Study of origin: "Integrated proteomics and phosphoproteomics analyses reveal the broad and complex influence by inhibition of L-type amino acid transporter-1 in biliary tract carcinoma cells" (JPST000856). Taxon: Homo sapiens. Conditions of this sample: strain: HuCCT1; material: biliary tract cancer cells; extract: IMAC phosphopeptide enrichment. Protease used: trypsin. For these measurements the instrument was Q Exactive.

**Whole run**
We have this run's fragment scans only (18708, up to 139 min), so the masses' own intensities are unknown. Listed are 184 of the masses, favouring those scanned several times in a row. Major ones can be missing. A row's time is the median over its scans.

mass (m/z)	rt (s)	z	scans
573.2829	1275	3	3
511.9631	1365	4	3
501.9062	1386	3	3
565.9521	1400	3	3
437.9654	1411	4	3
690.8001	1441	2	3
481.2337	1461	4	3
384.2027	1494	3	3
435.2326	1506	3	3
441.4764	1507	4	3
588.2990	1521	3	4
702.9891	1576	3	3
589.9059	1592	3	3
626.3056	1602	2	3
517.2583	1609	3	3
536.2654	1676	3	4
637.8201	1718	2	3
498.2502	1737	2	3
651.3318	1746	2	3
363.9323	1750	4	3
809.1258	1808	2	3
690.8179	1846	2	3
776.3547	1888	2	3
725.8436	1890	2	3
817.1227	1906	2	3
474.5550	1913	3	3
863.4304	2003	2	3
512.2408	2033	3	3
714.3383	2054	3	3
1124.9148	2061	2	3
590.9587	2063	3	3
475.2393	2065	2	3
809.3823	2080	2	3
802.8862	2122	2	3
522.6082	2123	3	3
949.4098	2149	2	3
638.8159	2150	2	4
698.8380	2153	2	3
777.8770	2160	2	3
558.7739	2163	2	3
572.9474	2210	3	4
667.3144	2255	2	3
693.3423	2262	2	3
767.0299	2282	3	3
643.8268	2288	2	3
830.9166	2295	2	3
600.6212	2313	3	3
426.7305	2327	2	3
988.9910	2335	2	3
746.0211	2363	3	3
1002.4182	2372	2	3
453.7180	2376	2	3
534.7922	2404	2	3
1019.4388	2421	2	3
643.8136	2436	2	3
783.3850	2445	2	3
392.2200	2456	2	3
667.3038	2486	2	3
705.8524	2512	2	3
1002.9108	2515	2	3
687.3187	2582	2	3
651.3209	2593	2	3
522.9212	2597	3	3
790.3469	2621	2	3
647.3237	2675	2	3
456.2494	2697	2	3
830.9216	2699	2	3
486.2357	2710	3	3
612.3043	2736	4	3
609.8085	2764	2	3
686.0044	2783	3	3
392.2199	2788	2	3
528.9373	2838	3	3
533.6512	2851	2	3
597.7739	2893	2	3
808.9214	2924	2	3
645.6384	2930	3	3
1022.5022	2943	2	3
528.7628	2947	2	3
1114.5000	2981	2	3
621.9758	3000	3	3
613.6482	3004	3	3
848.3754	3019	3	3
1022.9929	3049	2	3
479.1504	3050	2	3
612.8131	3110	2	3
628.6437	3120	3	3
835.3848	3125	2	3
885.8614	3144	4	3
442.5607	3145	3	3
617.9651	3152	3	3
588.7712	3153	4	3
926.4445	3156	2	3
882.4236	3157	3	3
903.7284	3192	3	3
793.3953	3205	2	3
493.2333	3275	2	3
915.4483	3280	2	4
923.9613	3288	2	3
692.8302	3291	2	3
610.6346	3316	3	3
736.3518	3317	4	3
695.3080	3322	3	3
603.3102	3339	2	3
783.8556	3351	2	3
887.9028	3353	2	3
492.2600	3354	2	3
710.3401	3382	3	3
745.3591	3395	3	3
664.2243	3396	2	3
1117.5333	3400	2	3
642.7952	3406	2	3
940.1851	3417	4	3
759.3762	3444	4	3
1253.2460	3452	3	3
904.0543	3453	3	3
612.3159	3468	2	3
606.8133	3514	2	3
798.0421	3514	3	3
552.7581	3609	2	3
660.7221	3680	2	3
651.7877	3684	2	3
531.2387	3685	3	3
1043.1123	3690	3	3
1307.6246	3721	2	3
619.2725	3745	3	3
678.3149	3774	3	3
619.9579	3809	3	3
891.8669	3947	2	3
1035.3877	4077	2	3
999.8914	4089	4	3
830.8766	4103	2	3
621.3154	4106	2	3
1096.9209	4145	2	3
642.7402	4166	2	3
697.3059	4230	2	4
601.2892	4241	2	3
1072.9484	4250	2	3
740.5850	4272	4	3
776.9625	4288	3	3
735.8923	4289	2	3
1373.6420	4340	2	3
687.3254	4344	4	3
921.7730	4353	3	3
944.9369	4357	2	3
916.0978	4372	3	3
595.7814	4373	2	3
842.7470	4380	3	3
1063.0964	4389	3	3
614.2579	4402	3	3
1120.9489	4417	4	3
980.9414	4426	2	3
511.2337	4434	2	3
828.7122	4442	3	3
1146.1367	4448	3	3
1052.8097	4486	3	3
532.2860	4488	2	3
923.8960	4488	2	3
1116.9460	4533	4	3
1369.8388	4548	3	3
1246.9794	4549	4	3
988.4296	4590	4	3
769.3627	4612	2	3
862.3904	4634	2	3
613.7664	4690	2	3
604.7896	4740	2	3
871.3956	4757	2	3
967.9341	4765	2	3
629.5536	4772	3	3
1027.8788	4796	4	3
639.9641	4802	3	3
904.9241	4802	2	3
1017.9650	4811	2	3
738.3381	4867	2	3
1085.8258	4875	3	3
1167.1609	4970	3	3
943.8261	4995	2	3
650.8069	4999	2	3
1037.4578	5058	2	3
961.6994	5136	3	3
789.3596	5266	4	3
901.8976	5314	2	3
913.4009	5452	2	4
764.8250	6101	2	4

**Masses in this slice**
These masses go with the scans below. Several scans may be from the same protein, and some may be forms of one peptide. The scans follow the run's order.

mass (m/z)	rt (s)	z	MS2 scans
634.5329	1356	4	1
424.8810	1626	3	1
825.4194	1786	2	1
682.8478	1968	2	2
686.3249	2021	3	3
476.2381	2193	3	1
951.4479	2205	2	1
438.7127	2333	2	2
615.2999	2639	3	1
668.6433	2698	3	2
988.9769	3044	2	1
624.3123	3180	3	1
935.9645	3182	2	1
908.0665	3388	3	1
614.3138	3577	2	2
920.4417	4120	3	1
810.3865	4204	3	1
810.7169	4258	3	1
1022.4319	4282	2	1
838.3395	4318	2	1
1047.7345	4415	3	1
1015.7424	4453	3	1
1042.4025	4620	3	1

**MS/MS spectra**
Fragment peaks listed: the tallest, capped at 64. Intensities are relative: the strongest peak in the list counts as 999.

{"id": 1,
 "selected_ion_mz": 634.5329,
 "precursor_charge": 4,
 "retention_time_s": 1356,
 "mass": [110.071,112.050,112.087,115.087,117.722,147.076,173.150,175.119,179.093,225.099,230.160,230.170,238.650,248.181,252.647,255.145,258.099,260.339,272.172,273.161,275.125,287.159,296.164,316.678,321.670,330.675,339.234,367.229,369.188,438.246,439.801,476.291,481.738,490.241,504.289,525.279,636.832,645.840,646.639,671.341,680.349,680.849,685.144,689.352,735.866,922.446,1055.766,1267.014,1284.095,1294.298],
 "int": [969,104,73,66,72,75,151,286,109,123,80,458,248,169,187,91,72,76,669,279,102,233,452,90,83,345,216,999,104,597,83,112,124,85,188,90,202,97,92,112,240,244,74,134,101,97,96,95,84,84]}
Top hit: [+229.1629]-HHSS[+79.9663]SSQSGSSIQRHSPS[+79.9663]PR (confidence 50%); or [+229.1629]-HHS[+79.9663]SSSQSGSSIQRHSPS[+79.9663]PR (confidence 30%); or [+229.1629]-HHSSSS[+79.9663]QSGSSIQRHSPS[+79.9663]PR (confidence 5%); or [+229.1629]-HHSSS[+79.9663]SQSGSSIQRHSPS[+79.9663]PR (confidence 5%)
Fragment matches (first sequence):
ion	m/z
y1 +R	175.119
y2 +P	272.172
b1 +[+229.1629]-H	367.229
b2 +H	504.289
b2^2	252.647
b3^2 +S	296.164
y2-17	255.145
y4-98	438.246
y5-98	525.279
y12-98^2	645.840
y13-98^2	689.352
b3-18^2	287.159
b4-98^2	330.675
b7-98^2	481.738
a1	339.234
a2	476.291
int(HS)	225.099
imm. H	110.071
imm. R-17	112.087
whole tag	230.170

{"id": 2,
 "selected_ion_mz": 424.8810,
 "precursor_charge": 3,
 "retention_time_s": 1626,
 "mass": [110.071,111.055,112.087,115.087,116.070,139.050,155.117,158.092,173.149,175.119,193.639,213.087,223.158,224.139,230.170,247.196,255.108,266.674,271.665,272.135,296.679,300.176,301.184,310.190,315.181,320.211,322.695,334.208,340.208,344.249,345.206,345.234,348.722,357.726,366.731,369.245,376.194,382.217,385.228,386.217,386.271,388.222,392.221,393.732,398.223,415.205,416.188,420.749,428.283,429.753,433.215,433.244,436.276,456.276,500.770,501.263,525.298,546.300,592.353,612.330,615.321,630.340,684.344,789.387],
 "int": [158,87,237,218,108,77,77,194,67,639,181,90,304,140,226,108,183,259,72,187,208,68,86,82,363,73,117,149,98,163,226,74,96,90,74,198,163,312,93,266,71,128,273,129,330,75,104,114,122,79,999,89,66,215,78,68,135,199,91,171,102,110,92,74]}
Top hit: [+229.1629]-RSSS[+79.9663]LGSNR (confidence 50%); or [+229.1629]-RSS[+79.9663]SLGSNR (confidence 40%); or [+229.1629]-RS[+79.9663]SSLGSNR (confidence 5%)
Fragment matches (first sequence):
ion	m/z
y1 +R	175.119
y3 +SN	376.194
y4 +G	433.215
y5 +L	546.300
b1 +[+229.1629]-R	386.271
b1^2	193.639
y1-17	158.092
y2-17	272.135
y4-18	415.205
y4-17	416.188
y6-98	615.321
y8-98	789.387
b2-17	456.276
b3-18^2	271.665
b4-98^2	315.181
b8-98^2	500.770
precursor-98^3	392.221
imm. R-17	112.087
whole tag	230.170

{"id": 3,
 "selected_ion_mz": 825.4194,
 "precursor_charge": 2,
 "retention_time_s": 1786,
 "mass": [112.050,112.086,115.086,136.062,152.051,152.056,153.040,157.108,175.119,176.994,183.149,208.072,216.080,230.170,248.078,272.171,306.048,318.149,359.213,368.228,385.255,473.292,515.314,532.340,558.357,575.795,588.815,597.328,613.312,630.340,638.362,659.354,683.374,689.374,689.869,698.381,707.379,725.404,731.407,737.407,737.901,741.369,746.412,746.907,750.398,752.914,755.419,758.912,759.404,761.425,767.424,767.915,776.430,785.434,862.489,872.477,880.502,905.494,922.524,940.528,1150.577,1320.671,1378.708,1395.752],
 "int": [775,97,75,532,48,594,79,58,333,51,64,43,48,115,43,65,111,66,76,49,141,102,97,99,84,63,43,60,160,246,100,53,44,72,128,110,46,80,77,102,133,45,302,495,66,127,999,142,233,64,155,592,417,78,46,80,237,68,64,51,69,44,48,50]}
Top hit: [+229.1629]-ERDQRPSS[+79.9663]PIR (confidence 85%); or [+229.1629]-ERDQRPS[+79.9663]SPIR (confidence 15%)
Fragment matches (first sequence):
ion	m/z
y1 +R	175.119
y3 +PI	385.255
b1 +[+229.1629]-E	359.213
b2 +R	515.314
b3 +D	630.340
y1-18	157.108
y3-17	368.228
y6-98	638.362
y8-98	922.524
y10-98^2	597.328
b3-17	613.312
b4-17	741.369
b10-98^2	689.374
precursor-98^2	776.430
imm. R-17	112.086
whole tag	230.170

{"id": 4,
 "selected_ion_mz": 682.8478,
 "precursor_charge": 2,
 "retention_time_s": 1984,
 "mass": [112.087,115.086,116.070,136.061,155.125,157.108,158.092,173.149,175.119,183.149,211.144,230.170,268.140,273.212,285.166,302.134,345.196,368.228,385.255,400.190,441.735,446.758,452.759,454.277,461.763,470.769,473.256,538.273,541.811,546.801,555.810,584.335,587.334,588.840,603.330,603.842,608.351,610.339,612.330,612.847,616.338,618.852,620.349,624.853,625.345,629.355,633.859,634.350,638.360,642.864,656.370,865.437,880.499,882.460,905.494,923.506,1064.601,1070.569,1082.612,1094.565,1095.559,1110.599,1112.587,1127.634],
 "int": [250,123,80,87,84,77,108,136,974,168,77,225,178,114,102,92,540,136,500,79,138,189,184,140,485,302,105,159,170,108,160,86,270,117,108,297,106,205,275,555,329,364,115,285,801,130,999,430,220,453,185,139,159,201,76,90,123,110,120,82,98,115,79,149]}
Compared with scan 3, the neutral mass is about 285.14 Da lighter. Recurring here: that scan's y1 and y3. Shifted by that mass: scan 3's b3 to 345.196 (b1 here).
Top hit: [+229.1629]-DQRPSS[+79.9663]PIR (confidence 98%)
Fragment matches:
ion	m/z
y1 +R	175.119
y3 +PI	385.255
b1 +[+229.1629]-D	345.196
b2 +Q	473.256
b3 +R	629.355
y1-18	157.108
y1-17	158.092
y3-17	368.228
y4-98	454.277
y6-98	638.360
y8-98^2	461.763
b3-17	612.330
b6-98	882.460
b6-98^2	441.735
b8-98^2	546.801
precursor-98^2	633.859
imm. R-17	112.087
whole tag	230.170

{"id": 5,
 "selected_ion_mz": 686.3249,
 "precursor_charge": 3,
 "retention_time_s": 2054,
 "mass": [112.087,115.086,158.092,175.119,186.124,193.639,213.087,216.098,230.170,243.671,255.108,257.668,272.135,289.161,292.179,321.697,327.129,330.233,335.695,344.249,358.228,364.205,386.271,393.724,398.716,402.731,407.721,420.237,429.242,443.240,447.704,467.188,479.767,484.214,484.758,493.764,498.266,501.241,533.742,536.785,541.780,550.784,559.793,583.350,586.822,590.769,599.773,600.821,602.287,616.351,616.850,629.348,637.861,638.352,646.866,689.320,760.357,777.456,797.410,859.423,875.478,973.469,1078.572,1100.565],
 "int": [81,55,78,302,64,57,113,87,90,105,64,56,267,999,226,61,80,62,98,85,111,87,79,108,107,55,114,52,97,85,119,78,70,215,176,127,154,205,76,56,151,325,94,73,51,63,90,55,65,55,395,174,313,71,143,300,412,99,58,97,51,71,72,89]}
Top hit: [+229.1629]-RQS[+79.9663]SGSATNVASTPDNR (confidence 95%)
Fragment matches:
ion	m/z
y1 +R	175.119
y2 +N	289.161
y4 +PD	501.241
y5 +T	602.287
y6 +S	689.320
y7 +A	760.357
y8 +V	859.423
y9 +N	973.469
b1 +[+229.1629]-R	386.271
b1^2	193.639
b2^2 +Q	257.668
b9^2	599.773
y1-17	158.092
y2-17	272.135
y4-17	484.214
b3-98	583.350
b3-98^2	292.179
b4-98^2	335.695
b5-98^2	364.205
b6-98^2	407.721
b6-18^2	447.704
b7-98^2	443.240
b8-98^2	493.764
b8-18^2	533.742
b9-98	1100.565
b9-98^2	550.784
b9-18^2	590.769
int(PD)	213.087
int(TN)	216.098
int(PDN)	327.129
imm. R-17	112.087
whole tag	230.170

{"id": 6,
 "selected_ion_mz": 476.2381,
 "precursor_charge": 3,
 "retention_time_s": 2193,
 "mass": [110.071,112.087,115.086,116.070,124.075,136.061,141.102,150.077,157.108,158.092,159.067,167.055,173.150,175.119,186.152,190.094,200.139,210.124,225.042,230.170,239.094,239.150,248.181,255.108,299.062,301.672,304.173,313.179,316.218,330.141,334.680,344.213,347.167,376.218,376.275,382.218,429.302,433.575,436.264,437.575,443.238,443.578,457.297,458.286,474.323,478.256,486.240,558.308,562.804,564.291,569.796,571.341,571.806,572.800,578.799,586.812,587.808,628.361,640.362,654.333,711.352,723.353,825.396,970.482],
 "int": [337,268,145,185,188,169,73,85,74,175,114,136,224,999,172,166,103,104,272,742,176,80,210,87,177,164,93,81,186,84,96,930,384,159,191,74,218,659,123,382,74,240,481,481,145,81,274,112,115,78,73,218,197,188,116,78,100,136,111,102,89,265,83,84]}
Top hit: [+229.1629]-NLNSS[+79.9663]VRGDR (confidence 50%); or [+229.1629]-NLNS[+79.9663]SVRGDR (confidence 45%)
Fragment matches (first sequence):
ion	m/z
y1 +R	175.119
y3 +GD	347.167
y5^2 +VR	301.672
b1 +[+229.1629]-N	344.213
b2 +L	457.297
b3 +N	571.341
y1-18	157.108
y1-17	158.092
y3-17	330.141
y4-17	486.240
b4-18	640.362
a1	316.218
a2	429.302
precursor-98^3	443.578
imm. R-17	112.087
whole tag	230.170

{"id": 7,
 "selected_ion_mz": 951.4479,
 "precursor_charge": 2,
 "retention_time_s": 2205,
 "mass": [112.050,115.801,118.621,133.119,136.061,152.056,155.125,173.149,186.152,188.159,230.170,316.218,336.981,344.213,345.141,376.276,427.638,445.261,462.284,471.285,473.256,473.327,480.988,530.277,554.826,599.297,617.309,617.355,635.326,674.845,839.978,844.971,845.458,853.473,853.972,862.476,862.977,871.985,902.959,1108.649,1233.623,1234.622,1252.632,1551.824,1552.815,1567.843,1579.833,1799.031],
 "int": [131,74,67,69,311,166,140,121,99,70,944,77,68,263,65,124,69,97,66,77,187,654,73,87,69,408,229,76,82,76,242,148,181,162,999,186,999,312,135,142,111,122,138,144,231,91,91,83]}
Top hit: [+229.1629]-NEGSPS[+79.9663]PRQS[+79.9663]PK[+229.1629] (confidence 95%)
Fragment matches:
ion	m/z
y1 +K[+229.1629]	376.276
y2 +P	473.327
b1 +[+229.1629]-N	344.213
b2 +E	473.256
b3 +G	530.277
b4 +S	617.309
y6-98^2	462.284
b4-18	599.297
a1	316.218
a2	445.261
whole tag	230.170

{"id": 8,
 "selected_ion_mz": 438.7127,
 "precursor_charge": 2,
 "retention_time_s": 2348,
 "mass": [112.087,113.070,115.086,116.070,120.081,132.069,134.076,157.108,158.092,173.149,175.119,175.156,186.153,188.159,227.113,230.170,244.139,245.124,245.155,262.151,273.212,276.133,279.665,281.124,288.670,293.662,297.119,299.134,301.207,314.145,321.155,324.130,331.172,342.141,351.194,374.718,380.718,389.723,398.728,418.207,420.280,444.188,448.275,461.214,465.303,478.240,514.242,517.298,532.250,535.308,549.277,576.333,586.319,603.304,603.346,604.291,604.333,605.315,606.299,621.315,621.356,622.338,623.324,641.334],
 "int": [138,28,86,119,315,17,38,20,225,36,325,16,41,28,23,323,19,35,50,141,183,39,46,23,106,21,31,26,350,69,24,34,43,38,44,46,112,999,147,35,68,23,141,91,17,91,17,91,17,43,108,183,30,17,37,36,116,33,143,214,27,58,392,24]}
Top hit: none found

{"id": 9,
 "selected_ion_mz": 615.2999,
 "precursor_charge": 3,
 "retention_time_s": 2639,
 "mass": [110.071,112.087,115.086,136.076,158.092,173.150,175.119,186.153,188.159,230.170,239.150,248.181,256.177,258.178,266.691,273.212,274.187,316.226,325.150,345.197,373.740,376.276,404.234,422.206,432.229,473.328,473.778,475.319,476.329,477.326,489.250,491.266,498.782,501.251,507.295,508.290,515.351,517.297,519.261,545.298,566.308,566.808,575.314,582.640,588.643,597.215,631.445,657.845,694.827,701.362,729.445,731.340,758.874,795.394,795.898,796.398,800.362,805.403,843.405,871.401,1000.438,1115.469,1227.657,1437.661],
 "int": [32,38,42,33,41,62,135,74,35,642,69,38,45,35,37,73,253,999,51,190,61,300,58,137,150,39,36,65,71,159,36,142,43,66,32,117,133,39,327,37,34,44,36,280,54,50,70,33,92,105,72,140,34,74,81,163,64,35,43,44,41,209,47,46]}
Top hit: [+229.1629]-DSSPDS[+79.9663]AEDVRK[+229.1629] (confidence 99%)
Fragment matches:
ion	m/z
y1 +K[+229.1629]	376.276
y2^2 +R	266.691
y3 +V	631.445
y3^2	316.226
y4^2 +D	373.740
y6^2 +AE	473.778
b1 +[+229.1629]-D	345.197
b2 +S	432.229
b3 +S	519.261
b5 +PD	731.340
y2-17	515.351
y2-17^2	258.178
y4-17	729.445
y7-98^2	508.290
y9-98	1227.657
y10-98^2	657.845
y11-98^2	701.362
b3-18	501.251
b6-98	800.362
b7-98	871.401
b8-98	1000.438
b9-98	1115.469
a2	404.234
a3	491.266
precursor-98^3	582.640
int(VR)	256.177
imm. R-17	112.087
whole tag	230.170

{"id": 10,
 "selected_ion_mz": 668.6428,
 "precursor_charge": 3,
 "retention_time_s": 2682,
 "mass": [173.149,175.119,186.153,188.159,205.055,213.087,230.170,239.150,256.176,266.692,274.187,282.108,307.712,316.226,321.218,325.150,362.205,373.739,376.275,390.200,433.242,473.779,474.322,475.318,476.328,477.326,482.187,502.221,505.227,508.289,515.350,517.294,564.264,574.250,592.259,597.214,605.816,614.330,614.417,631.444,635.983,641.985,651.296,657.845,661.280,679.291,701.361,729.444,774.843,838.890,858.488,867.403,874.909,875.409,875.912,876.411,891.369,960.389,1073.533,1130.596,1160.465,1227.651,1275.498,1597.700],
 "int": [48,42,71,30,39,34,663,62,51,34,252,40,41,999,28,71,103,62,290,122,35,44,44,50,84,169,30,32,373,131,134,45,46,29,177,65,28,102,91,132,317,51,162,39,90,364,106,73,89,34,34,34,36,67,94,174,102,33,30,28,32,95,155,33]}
Compared with scan 9, the neutral mass is about 160.03 Da heavier. Recurring here: that scan's y1, y2^2, y3, y3^2, y4^2 and y6^2. Shifted by that mass: that scan's b1 to 505.227 (b2 here), b2 to 592.259 (b3 here), b3 to 679.291 (b4 here), b5 to 891.369 (b6 here).
Top hit: [+229.1629]-C[+57.0215]DSSPDS[+79.9663]AEDVRK[+229.1629] (confidence 99%)
Fragment matches:
ion	m/z
y1 +K[+229.1629]	376.275
y2^2 +R	266.692
y3 +V	631.444
y3^2	316.226
y4^2 +D	373.739
y6^2 +AE	473.779
b1 +[+229.1629]-C[+57.0215]	390.200
b2 +D	505.227
b3 +S	592.259
b4 +S	679.291
b6 +PD	891.369
y2-17	515.350
y3-17	614.417
y3-17^2	307.712
y4-17	729.444
y5-17	858.488
y7-98^2	508.289
y8-98	1130.596
y9-98	1227.651
y9-98^2	614.330
y10-98^2	657.845
y11-98^2	701.361
y12-17	1597.700
b3-18	574.250
b4-18	661.280
b7-98	960.389
b9-98	1160.465
b10-98	1275.498
a1	362.205
a3	564.264
a4	651.296
precursor-98^3	635.983
int(PD)	213.087
int(VR)	256.176
whole tag	230.170

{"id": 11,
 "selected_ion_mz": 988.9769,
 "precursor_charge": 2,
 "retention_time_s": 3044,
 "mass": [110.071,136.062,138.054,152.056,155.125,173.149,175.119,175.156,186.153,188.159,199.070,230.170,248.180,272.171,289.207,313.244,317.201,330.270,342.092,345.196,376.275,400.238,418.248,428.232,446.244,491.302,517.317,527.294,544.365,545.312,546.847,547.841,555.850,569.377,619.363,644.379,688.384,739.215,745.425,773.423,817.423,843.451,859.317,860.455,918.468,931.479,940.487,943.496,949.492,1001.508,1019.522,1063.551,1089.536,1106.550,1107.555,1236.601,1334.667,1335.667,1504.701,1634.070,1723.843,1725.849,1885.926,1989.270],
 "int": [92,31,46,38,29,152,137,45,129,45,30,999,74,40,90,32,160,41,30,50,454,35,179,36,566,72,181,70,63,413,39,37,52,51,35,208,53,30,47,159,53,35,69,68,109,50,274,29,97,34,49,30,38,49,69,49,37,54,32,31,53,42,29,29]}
Top hit: [+229.1629]-SEVVESTTES[+79.9663]QDK[+229.1629] (confidence 95%)
Fragment matches:
ion	m/z
y1 +K[+229.1629]	376.275
y2 +D	491.302
y3 +Q	619.363
b1 +[+229.1629]-S	317.201
b2 +E	446.244
b3 +V	545.312
b4 +V	644.379
b5 +E	773.423
b6 +S	860.455
y4-98	688.384
y5-98	817.423
y6-98	918.468
y7-98	1019.522
y8-98	1106.550
y10-98	1334.667
b2-18	428.232
b7-18	943.496
a1	289.207
a2	418.248
a3	517.317
a5	745.425
whole tag	230.170
y10-98 isotope	1335.667

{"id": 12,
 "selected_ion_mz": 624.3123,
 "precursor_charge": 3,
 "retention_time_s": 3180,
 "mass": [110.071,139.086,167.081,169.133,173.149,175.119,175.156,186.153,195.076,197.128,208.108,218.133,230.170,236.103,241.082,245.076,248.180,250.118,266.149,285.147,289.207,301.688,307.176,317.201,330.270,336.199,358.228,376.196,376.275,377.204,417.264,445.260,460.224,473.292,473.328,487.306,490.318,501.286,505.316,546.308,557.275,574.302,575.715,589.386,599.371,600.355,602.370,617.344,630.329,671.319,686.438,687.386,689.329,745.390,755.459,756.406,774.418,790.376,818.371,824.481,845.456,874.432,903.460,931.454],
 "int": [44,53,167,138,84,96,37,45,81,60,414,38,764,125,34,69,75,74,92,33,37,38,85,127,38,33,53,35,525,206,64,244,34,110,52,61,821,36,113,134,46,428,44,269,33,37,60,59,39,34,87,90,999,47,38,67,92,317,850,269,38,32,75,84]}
Top hit: [+229.1629]-SQEDEISS[+79.9663]PVNK[+229.1629] (confidence 75%); or [+229.1629]-SQEDEIS[+79.9663]SPVNK[+229.1629] (confidence 20%)
Fragment matches (first sequence):
ion	m/z
y1 +K[+229.1629]	376.275
y2 +N	490.318
y3 +V	589.386
y4 +P	686.438
b1 +[+229.1629]-S	317.201
b2 +Q	445.260
b3 +E	574.302
b4 +D	689.329
b5 +E	818.371
b6 +I	931.454
y2-17	473.292
y5-98	755.459
b3-17	557.275
b4-18	671.319
a1	289.207
a2	417.264
a3	546.308
a5	790.376
a6	903.460
int(PV-28)	169.133
int(PV)	197.128
int(ED)	245.076
whole tag	230.170

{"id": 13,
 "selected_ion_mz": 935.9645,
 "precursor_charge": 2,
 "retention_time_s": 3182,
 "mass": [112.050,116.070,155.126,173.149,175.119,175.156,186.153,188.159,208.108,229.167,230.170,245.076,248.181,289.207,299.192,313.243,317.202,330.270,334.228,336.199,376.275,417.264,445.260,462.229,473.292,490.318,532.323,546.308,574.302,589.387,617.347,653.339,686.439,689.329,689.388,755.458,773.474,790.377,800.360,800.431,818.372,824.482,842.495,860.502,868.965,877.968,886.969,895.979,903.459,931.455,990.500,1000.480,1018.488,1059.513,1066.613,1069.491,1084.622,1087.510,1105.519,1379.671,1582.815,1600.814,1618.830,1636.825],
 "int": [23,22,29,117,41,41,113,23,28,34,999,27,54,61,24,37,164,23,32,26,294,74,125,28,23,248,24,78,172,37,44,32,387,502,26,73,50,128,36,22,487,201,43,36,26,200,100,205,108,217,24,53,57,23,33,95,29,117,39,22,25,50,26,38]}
Top hit: [+229.1629]-SQEDEISS[+79.9663]PVNK[+229.1629] (confidence 90%); or [+229.1629]-SQEDEIS[+79.9663]SPVNK[+229.1629] (confidence 10%)
Fragment matches (first sequence):
ion	m/z
y1 +K[+229.1629]	376.275
y2 +N	490.318
y3 +V	589.387
y4 +P	686.439
b1 +[+229.1629]-S	317.202
b2 +Q	445.260
b3 +E	574.302
b4 +D	689.329
b5 +E	818.372
b6 +I	931.455
b7 +S	1018.488
y2-17	473.292
y5-98	755.458
y6-98	842.495
y6-17^2	462.229
y8-98	1084.622
b5-18	800.360
b7-18	1000.480
b8-98	1087.510
a1	289.207
a2	417.264
a3	546.308
a5	790.377
a6	903.459
precursor-98^2	886.969
int(ED)	245.076
whole tag	230.170

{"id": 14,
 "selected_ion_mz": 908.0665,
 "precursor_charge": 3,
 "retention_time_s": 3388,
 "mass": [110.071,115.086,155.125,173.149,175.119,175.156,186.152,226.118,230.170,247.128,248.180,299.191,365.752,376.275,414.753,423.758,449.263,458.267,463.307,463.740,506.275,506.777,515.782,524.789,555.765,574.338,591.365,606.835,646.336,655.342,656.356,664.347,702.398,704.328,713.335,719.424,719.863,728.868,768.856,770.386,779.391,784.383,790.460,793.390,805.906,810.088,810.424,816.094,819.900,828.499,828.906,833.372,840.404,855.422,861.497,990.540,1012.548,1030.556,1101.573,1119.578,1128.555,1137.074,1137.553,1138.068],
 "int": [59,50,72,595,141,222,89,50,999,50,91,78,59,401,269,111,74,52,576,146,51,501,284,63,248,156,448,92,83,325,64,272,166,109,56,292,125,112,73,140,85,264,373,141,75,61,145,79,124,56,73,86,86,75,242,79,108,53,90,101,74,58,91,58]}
Top hit: [+229.1629]-S[+79.9663]K[+229.1629]GDS[+79.9663]DIS[+79.9663]DEEAAQQSK[+229.1629] (confidence 90%)
Fragment matches:
ion	m/z
y1 +K[+229.1629]	376.275
y2 +S	463.307
y3 +Q	591.365
y4 +Q	719.424
y5 +A	790.460
y6 +A	861.497
y7 +E	990.540
y8 +E	1119.578
b4^2	463.740
y3-17	574.338
y4-17	702.398
y8-18	1101.573
b4-98	828.499
b4-98^2	414.753
b6-98^2	555.765
whole tag	230.170

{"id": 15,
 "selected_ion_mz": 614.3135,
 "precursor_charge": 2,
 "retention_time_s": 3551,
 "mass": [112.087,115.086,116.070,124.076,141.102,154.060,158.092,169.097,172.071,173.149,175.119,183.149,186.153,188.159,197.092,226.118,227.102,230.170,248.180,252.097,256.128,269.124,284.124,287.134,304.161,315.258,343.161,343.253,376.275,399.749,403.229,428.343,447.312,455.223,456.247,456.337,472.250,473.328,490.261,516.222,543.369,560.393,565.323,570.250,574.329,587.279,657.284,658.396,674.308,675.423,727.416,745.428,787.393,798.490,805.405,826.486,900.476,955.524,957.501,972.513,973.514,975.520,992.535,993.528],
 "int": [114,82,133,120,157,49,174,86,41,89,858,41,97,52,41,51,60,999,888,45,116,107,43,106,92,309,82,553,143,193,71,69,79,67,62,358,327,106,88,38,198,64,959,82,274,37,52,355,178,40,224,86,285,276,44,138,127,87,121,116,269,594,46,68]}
Top hit: [+229.1629]-LISDS[+79.9663]VER (confidence 99%)
Fragment matches:
ion	m/z
y1 +R	175.119
y2 +E	304.161
y3 +V	403.229
b1 +[+229.1629]-L	343.253
b2 +I	456.337
b3 +S	543.369
b4 +D	658.396
y1-17	158.092
y2-17	287.134
y4-98	472.250
y5-98	587.279
y6-98	674.308
y7-98	787.393
b5-98	727.416
b6-98	826.486
b7-98	955.524
a1	315.258
a2	428.343
precursor-98^2	565.323
imm. R-17	112.087
whole tag	230.170

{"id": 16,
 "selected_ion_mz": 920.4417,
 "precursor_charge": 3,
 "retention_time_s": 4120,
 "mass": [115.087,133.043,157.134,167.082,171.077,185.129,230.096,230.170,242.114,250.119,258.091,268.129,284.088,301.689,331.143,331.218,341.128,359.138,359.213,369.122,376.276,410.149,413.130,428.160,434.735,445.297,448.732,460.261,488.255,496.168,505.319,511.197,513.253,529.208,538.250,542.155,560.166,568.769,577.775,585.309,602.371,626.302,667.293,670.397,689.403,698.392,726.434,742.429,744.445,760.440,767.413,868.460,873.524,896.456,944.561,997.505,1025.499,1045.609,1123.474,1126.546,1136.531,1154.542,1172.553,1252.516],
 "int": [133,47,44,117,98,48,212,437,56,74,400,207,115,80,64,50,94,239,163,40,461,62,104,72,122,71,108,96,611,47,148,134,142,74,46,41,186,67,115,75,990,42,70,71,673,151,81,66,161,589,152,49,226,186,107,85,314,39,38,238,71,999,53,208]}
Top hit: unknown

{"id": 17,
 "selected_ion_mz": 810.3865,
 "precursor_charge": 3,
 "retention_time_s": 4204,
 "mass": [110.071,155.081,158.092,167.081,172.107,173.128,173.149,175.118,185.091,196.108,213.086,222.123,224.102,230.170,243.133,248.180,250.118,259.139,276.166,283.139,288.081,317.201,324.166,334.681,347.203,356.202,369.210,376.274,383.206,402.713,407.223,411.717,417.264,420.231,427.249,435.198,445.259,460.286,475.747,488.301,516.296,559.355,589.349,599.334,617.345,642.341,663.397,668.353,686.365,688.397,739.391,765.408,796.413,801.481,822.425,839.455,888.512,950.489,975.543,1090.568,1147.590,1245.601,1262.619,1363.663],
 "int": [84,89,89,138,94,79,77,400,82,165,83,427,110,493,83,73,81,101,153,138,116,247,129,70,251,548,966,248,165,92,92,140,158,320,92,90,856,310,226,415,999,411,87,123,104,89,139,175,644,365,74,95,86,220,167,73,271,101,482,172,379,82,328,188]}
Top hit: [+229.1629]-SQATS[+79.9663]PGQTN[+0.9840]GDSSLEVLATR (confidence 90%)
Fragment matches:
ion	m/z
y1 +R	175.118
y2 +T	276.166
y3 +A	347.203
y4 +L	460.286
y5 +V	559.355
y6 +E	688.397
y7 +L	801.481
y8 +S	888.512
y9 +S	975.543
y10 +D	1090.568
y11 +G	1147.590
y12 +N[+0.9840]	1262.619
y13 +T	1363.663
b1 +[+229.1629]-S	317.201
b2 +Q	445.259
b3 +A	516.296
b4 +T	617.345
y1-17	158.092
y2-17	259.139
y12-17	1245.601
b2-18	427.249
b4-18	599.334
b5-98	686.365
a2	417.264
a3	488.301
a4	589.349
int(PG)	155.081
int(LE)	243.133
int(PGQ)	283.139
int(N[+0.9840]GD)	288.081
whole tag	230.170

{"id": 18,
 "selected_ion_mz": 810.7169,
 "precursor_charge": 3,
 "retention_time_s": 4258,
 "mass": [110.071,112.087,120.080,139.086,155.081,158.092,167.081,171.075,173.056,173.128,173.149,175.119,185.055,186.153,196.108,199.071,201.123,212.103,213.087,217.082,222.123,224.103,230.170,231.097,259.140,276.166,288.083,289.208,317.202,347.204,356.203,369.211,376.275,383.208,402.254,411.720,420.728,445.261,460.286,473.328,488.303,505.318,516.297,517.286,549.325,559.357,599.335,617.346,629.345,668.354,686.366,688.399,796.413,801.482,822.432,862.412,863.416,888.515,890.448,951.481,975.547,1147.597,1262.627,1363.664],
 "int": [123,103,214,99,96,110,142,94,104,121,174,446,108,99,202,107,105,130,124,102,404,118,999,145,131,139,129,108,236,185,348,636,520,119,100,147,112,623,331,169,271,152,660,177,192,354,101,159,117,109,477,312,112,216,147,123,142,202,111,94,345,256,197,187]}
Top hit: [+229.1629]-SQATS[+79.9663]PGQTN[+0.9840]GDSSLEVLATR as its M+1 isotope (confidence 90%)
Fragment matches:
ion	m/z
y1 +R	175.119
y2 +T	276.166
y3 +A	347.204
y4 +L	460.286
y5 +V	559.357
y6 +E	688.399
y7 +L	801.482
y8 +S	888.515
y9 +S	975.547
y11 +GD	1147.597
y12 +N[+0.9840]	1262.627
y13 +T	1363.664
b1 +[+229.1629]-S	317.202
b2 +Q	445.261
b3 +A	516.297
b4 +T	617.346
y1-17	158.092
y2-17	259.140
b4-18	599.335
b5-98	686.366
a1	289.208
a3	488.303
int(PG)	155.081
int(N[+0.9840]G)	173.056
int(SL-28)	173.128
int(TN[+0.9840]-18)	199.071
int(SL)	201.123
int(TN[+0.9840])	217.082
int(N[+0.9840]GD)	288.083
imm. R-17	112.087
whole tag	230.170

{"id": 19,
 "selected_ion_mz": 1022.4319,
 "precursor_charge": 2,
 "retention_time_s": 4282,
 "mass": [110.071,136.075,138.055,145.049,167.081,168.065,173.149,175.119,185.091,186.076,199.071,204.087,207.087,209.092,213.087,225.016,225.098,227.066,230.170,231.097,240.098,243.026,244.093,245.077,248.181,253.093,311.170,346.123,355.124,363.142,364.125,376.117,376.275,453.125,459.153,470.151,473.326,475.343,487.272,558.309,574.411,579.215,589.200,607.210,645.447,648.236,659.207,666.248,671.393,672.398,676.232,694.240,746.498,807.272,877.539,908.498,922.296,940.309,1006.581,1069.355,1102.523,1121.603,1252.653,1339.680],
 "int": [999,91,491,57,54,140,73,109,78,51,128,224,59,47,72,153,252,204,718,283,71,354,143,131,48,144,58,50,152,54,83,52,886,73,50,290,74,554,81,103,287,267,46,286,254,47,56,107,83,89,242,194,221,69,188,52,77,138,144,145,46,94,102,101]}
Top hit: [+42.0106]-S[+79.9663]DQDHSMDEMTAVVK[+229.1629] (confidence 99%)
Fragment matches:
ion	m/z
y1 +K[+229.1629]	376.275
y2 +V	475.343
y3 +V	574.411
y4 +A	645.447
y5 +T	746.498
y6 +M	877.539
y7 +E	1006.581
y8 +D	1121.603
y9 +M	1252.653
y10 +S	1339.680
b2-98	227.066
b3-98	355.124
b4-98	470.151
b5-98	607.210
b6-98	694.240
b7-18^2	453.125
b8-98	940.309
b9-98	1069.355
int(HS-18)	207.087
int(HS)	225.098
int(DQ)	244.093
int(DE)	245.077
int(DH)	253.093
int(MDE)	376.117
imm. H	110.071
whole tag	230.170

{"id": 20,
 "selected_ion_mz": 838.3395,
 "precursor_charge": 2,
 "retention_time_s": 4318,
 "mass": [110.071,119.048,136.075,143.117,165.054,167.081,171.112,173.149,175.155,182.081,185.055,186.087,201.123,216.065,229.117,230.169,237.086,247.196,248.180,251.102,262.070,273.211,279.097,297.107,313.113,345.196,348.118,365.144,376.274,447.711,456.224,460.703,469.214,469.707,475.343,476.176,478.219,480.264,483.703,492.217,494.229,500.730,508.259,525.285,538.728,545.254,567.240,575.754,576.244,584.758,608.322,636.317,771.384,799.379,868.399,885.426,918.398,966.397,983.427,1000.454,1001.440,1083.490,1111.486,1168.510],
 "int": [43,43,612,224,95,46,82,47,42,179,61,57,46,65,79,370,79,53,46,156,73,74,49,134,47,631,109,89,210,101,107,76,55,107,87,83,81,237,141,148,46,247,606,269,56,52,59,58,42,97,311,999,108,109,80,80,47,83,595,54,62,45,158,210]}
Top hit: [+229.1629]-DYQYS[+79.9663]DQGIDY (confidence 99%)
Fragment matches:
ion	m/z
y1 +Y	182.081
y2 +D	297.107
b1 +[+229.1629]-D	345.196
b2 +Y	508.259
b3 +Q	636.317
b4 +Y	799.379
y2-18	279.097
b5-98	868.399
b6-98	983.427
b7-98	1111.486
b8-98	1168.510
a2	480.264
a3	608.322
a4	771.384
int(GI-28)	143.117
int(GI)	171.112
int(QG)	186.087
int(ID-28)	201.123
int(ID)	229.117
imm. Y	136.075
whole tag	230.169

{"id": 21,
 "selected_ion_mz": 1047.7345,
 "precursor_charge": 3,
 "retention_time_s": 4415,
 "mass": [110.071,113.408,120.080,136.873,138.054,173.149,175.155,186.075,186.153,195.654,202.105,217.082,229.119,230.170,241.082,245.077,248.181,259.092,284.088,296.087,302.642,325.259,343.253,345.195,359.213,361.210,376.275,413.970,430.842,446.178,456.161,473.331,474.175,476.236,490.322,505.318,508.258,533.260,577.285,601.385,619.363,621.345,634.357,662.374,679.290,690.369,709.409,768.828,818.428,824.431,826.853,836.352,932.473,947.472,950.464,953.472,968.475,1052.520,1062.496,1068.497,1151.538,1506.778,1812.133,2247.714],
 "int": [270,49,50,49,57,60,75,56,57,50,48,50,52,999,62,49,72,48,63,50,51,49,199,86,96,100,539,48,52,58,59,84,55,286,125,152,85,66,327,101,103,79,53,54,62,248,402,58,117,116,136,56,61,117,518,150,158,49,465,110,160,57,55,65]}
Top hit: [+229.1629]-MDTIQEDPS[+79.9663]T[+79.9663]DS[+79.9663]HM[+15.9949]DEDGFEK[+229.1629] (confidence 95%)
Fragment matches:
ion	m/z
y1 +K[+229.1629]	376.275
y2 +E	505.318
y4 +GF	709.409
y5 +D	824.431
y6 +E	953.472
y7 +D	1068.497
b1 +[+229.1629]-M	361.210
b2 +D	476.236
b3 +T	577.285
b4 +I	690.369
b5 +Q	818.428
b6 +E	947.472
b7 +D	1062.496
y8-64	1151.538
y11-98^2	768.828
a4	662.374
int(DT)	217.082
int(ED)	245.077
imm. H	110.071
imm. F	120.080
whole tag	230.170

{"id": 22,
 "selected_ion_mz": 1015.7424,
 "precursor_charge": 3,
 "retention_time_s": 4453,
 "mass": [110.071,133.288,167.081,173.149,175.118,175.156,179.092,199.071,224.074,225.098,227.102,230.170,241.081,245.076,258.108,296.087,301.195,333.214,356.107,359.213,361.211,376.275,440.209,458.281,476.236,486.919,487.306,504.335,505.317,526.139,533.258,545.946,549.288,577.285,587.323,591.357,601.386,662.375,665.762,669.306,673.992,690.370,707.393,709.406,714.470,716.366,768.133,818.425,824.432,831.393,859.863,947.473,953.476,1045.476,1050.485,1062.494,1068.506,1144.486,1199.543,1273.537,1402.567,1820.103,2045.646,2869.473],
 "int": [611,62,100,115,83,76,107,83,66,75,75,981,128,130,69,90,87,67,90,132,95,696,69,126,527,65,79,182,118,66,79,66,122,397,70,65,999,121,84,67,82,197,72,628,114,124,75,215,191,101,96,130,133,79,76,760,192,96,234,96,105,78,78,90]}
Top hit: [+229.1629]-MDTIQEDPS[+79.9663]TDS[+79.9663]HMDEDGFEK[+229.1629] (confidence 40%); or [+229.1629]-MDTIQEDPS[+79.9663]T[+79.9663]DSHMDEDGFEK[+229.1629] (confidence 30%); or [+229.1629]-MDTIQEDPST[+79.9663]DS[+79.9663]HMDEDGFEK[+229.1629] (confidence 25%)
Fragment matches (first sequence):
ion	m/z
y1 +K[+229.1629]	376.275
y2 +E	505.317
y4 +GF	709.406
y5 +D	824.432
y6 +E	953.476
y7 +D	1068.506
y8 +M	1199.543
b1 +[+229.1629]-M	361.211
b2 +D	476.236
b3 +T	577.285
b4 +I	690.370
b5 +Q	818.425
b6 +E	947.473
b7 +D	1062.494
y2-18	487.306
y7-18	1050.485
b7-17	1045.476
a1	333.214
a3	549.288
a4	662.375
int(ED)	245.076
int(QE)	258.108
imm. H	110.071
whole tag	230.170

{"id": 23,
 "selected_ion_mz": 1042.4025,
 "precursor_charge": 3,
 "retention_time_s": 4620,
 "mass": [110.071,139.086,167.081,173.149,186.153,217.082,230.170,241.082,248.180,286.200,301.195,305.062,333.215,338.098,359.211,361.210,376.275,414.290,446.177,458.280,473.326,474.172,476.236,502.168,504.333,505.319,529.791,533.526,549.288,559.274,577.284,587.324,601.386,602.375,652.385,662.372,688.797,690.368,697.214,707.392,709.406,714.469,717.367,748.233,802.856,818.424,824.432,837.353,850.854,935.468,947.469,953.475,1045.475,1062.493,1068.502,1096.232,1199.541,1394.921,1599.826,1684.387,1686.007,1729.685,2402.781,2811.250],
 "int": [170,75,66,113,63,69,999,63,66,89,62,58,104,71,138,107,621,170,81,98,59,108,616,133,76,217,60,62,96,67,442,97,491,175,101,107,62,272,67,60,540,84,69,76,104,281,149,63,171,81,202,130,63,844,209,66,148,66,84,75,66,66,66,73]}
Compared with scan 21, this peptide measures about 16.00 Da lighter. Recurring here: that scan's b6, b7, y1, y2, y4, y5, y6 and y7.
Top hit: [+229.1629]-MDTIQEDPS[+79.9663]T[+79.9663]DS[+79.9663]HMDEDGFEK[+229.1629] (confidence 95%)
Fragment matches:
ion	m/z
y1 +K[+229.1629]	376.275
y2 +E	505.319
y3 +F	652.385
y4 +G	709.406
y5 +D	824.432
y6 +E	953.475
y7 +D	1068.502
y8 +M	1199.541
b1 +[+229.1629]-M	361.210
b2 +D	476.236
b3 +T	577.284
b4 +I	690.368
b5 +Q	818.424
b6 +E	947.469
b7 +D	1062.493
y6-18	935.468
b3-18	559.274
b7-17	1045.475
a1	333.215
a3	549.288
a4	662.372
int(DT)	217.082
int(S[+79.9663]H)	305.062
imm. H	110.071
whole tag	230.170

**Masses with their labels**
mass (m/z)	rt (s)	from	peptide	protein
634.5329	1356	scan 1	[+229.1629]-HHSS[+79.9663]SSQSGSSIQRHSPS[+79.9663]PR (site uncertain)	ZC3H13
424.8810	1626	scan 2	[+229.1629]-RSSS[+79.9663]LGSNR (site uncertain)	ZC3H13
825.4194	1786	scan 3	[+229.1629]-ERDQRPSS[+79.9663]PIR (site uncertain)	ZC3H13
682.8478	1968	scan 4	[+229.1629]-DQRPSS[+79.9663]PIR	ZC3H13
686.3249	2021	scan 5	[+229.1629]-RQS[+79.9663]SGSATNVASTPDNR	CLASP1
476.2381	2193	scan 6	[+229.1629]-NLNSS[+79.9663]VRGDR (site uncertain)	TOPORS
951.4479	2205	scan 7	[+229.1629]-NEGSPS[+79.9663]PRQS[+79.9663]PK[+229.1629]	ZC3H13
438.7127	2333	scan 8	no label	-
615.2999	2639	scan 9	[+229.1629]-DSSPDS[+79.9663]AEDVRK[+229.1629]	AHSG of Bos taurus, a contaminant
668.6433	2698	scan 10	[+229.1629]-C[+57.0215]DSSPDS[+79.9663]AEDVRK[+229.1629]	AHSG of Bos taurus, a contaminant
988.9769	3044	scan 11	[+229.1629]-SEVVESTTES[+79.9663]QDK[+229.1629]	RIF1
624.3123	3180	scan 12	[+229.1629]-SQEDEISS[+79.9663]PVNK[+229.1629] (site uncertain)	RIF1
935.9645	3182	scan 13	[+229.1629]-SQEDEISS[+79.9663]PVNK[+229.1629] (site uncertain)	RIF1
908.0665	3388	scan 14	[+229.1629]-S[+79.9663]K[+229.1629]GDS[+79.9663]DIS[+79.9663]DEEAAQQSK[+229.1629]	ZC3H13
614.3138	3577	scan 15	[+229.1629]-LISDS[+79.9663]VER	ZC3H13
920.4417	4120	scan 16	no label	-
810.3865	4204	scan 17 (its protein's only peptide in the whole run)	[+229.1629]-SQATS[+79.9663]PGQTN[+0.9840]GDSSLEVLATR	PDLIM2 (rests on one peptide)
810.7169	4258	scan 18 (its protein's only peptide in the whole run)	[+229.1629]-SQATS[+79.9663]PGQTN[+0.9840]GDSSLEVLATR as its M+1 isotope	PDLIM2 (rests on one peptide)
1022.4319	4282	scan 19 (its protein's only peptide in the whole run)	[+42.0106]-S[+79.9663]DQDHSMDEMTAVVK[+229.1629]	SP1 (rests on one peptide)
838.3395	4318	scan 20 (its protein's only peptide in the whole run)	[+229.1629]-DYQYS[+79.9663]DQGIDY	CNN3 (rests on one peptide)
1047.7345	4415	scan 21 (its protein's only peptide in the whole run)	[+229.1629]-MDTIQEDPS[+79.9663]T[+79.9663]DS[+79.9663]HM[+15.9949]DEDGFEK[+229.1629]	ADAM17 (rests on one peptide)
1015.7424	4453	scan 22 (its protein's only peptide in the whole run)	[+229.1629]-MDTIQEDPS[+79.9663]TDS[+79.9663]HMDEDGFEK[+229.1629] (site uncertain)	ADAM17 (rests on one peptide)
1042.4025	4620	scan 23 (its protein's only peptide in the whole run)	[+229.1629]-MDTIQEDPS[+79.9663]T[+79.9663]DS[+79.9663]HMDEDGFEK[+229.1629]	ADAM17 (rests on one peptide)

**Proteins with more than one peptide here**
- Scans 1, 2, 3, 4, 7, 14 and 15: 7 peptides of Zinc finger CCCH domain-containing protein 13 (ZC3H13, Q5T200). These scans cover residues 331-350, 636-646, 828-839, 1010-1026, 1188-1196 and 1362-1369 of its 1668 residues.
- Scans 9 and 10: 2 peptides of Alpha-2-HS-glycoprotein (AHSG, P12763, Bos taurus), a common contaminant. These scans cover residues 132-144 of its 359 residues.
- Scans 11, 12 and 13: 2 peptides of Telomere-associated protein RIF1 (RIF1, Q5UIP0). These scans cover residues 1422-1434 and 2189-2200 of its 2472 residues.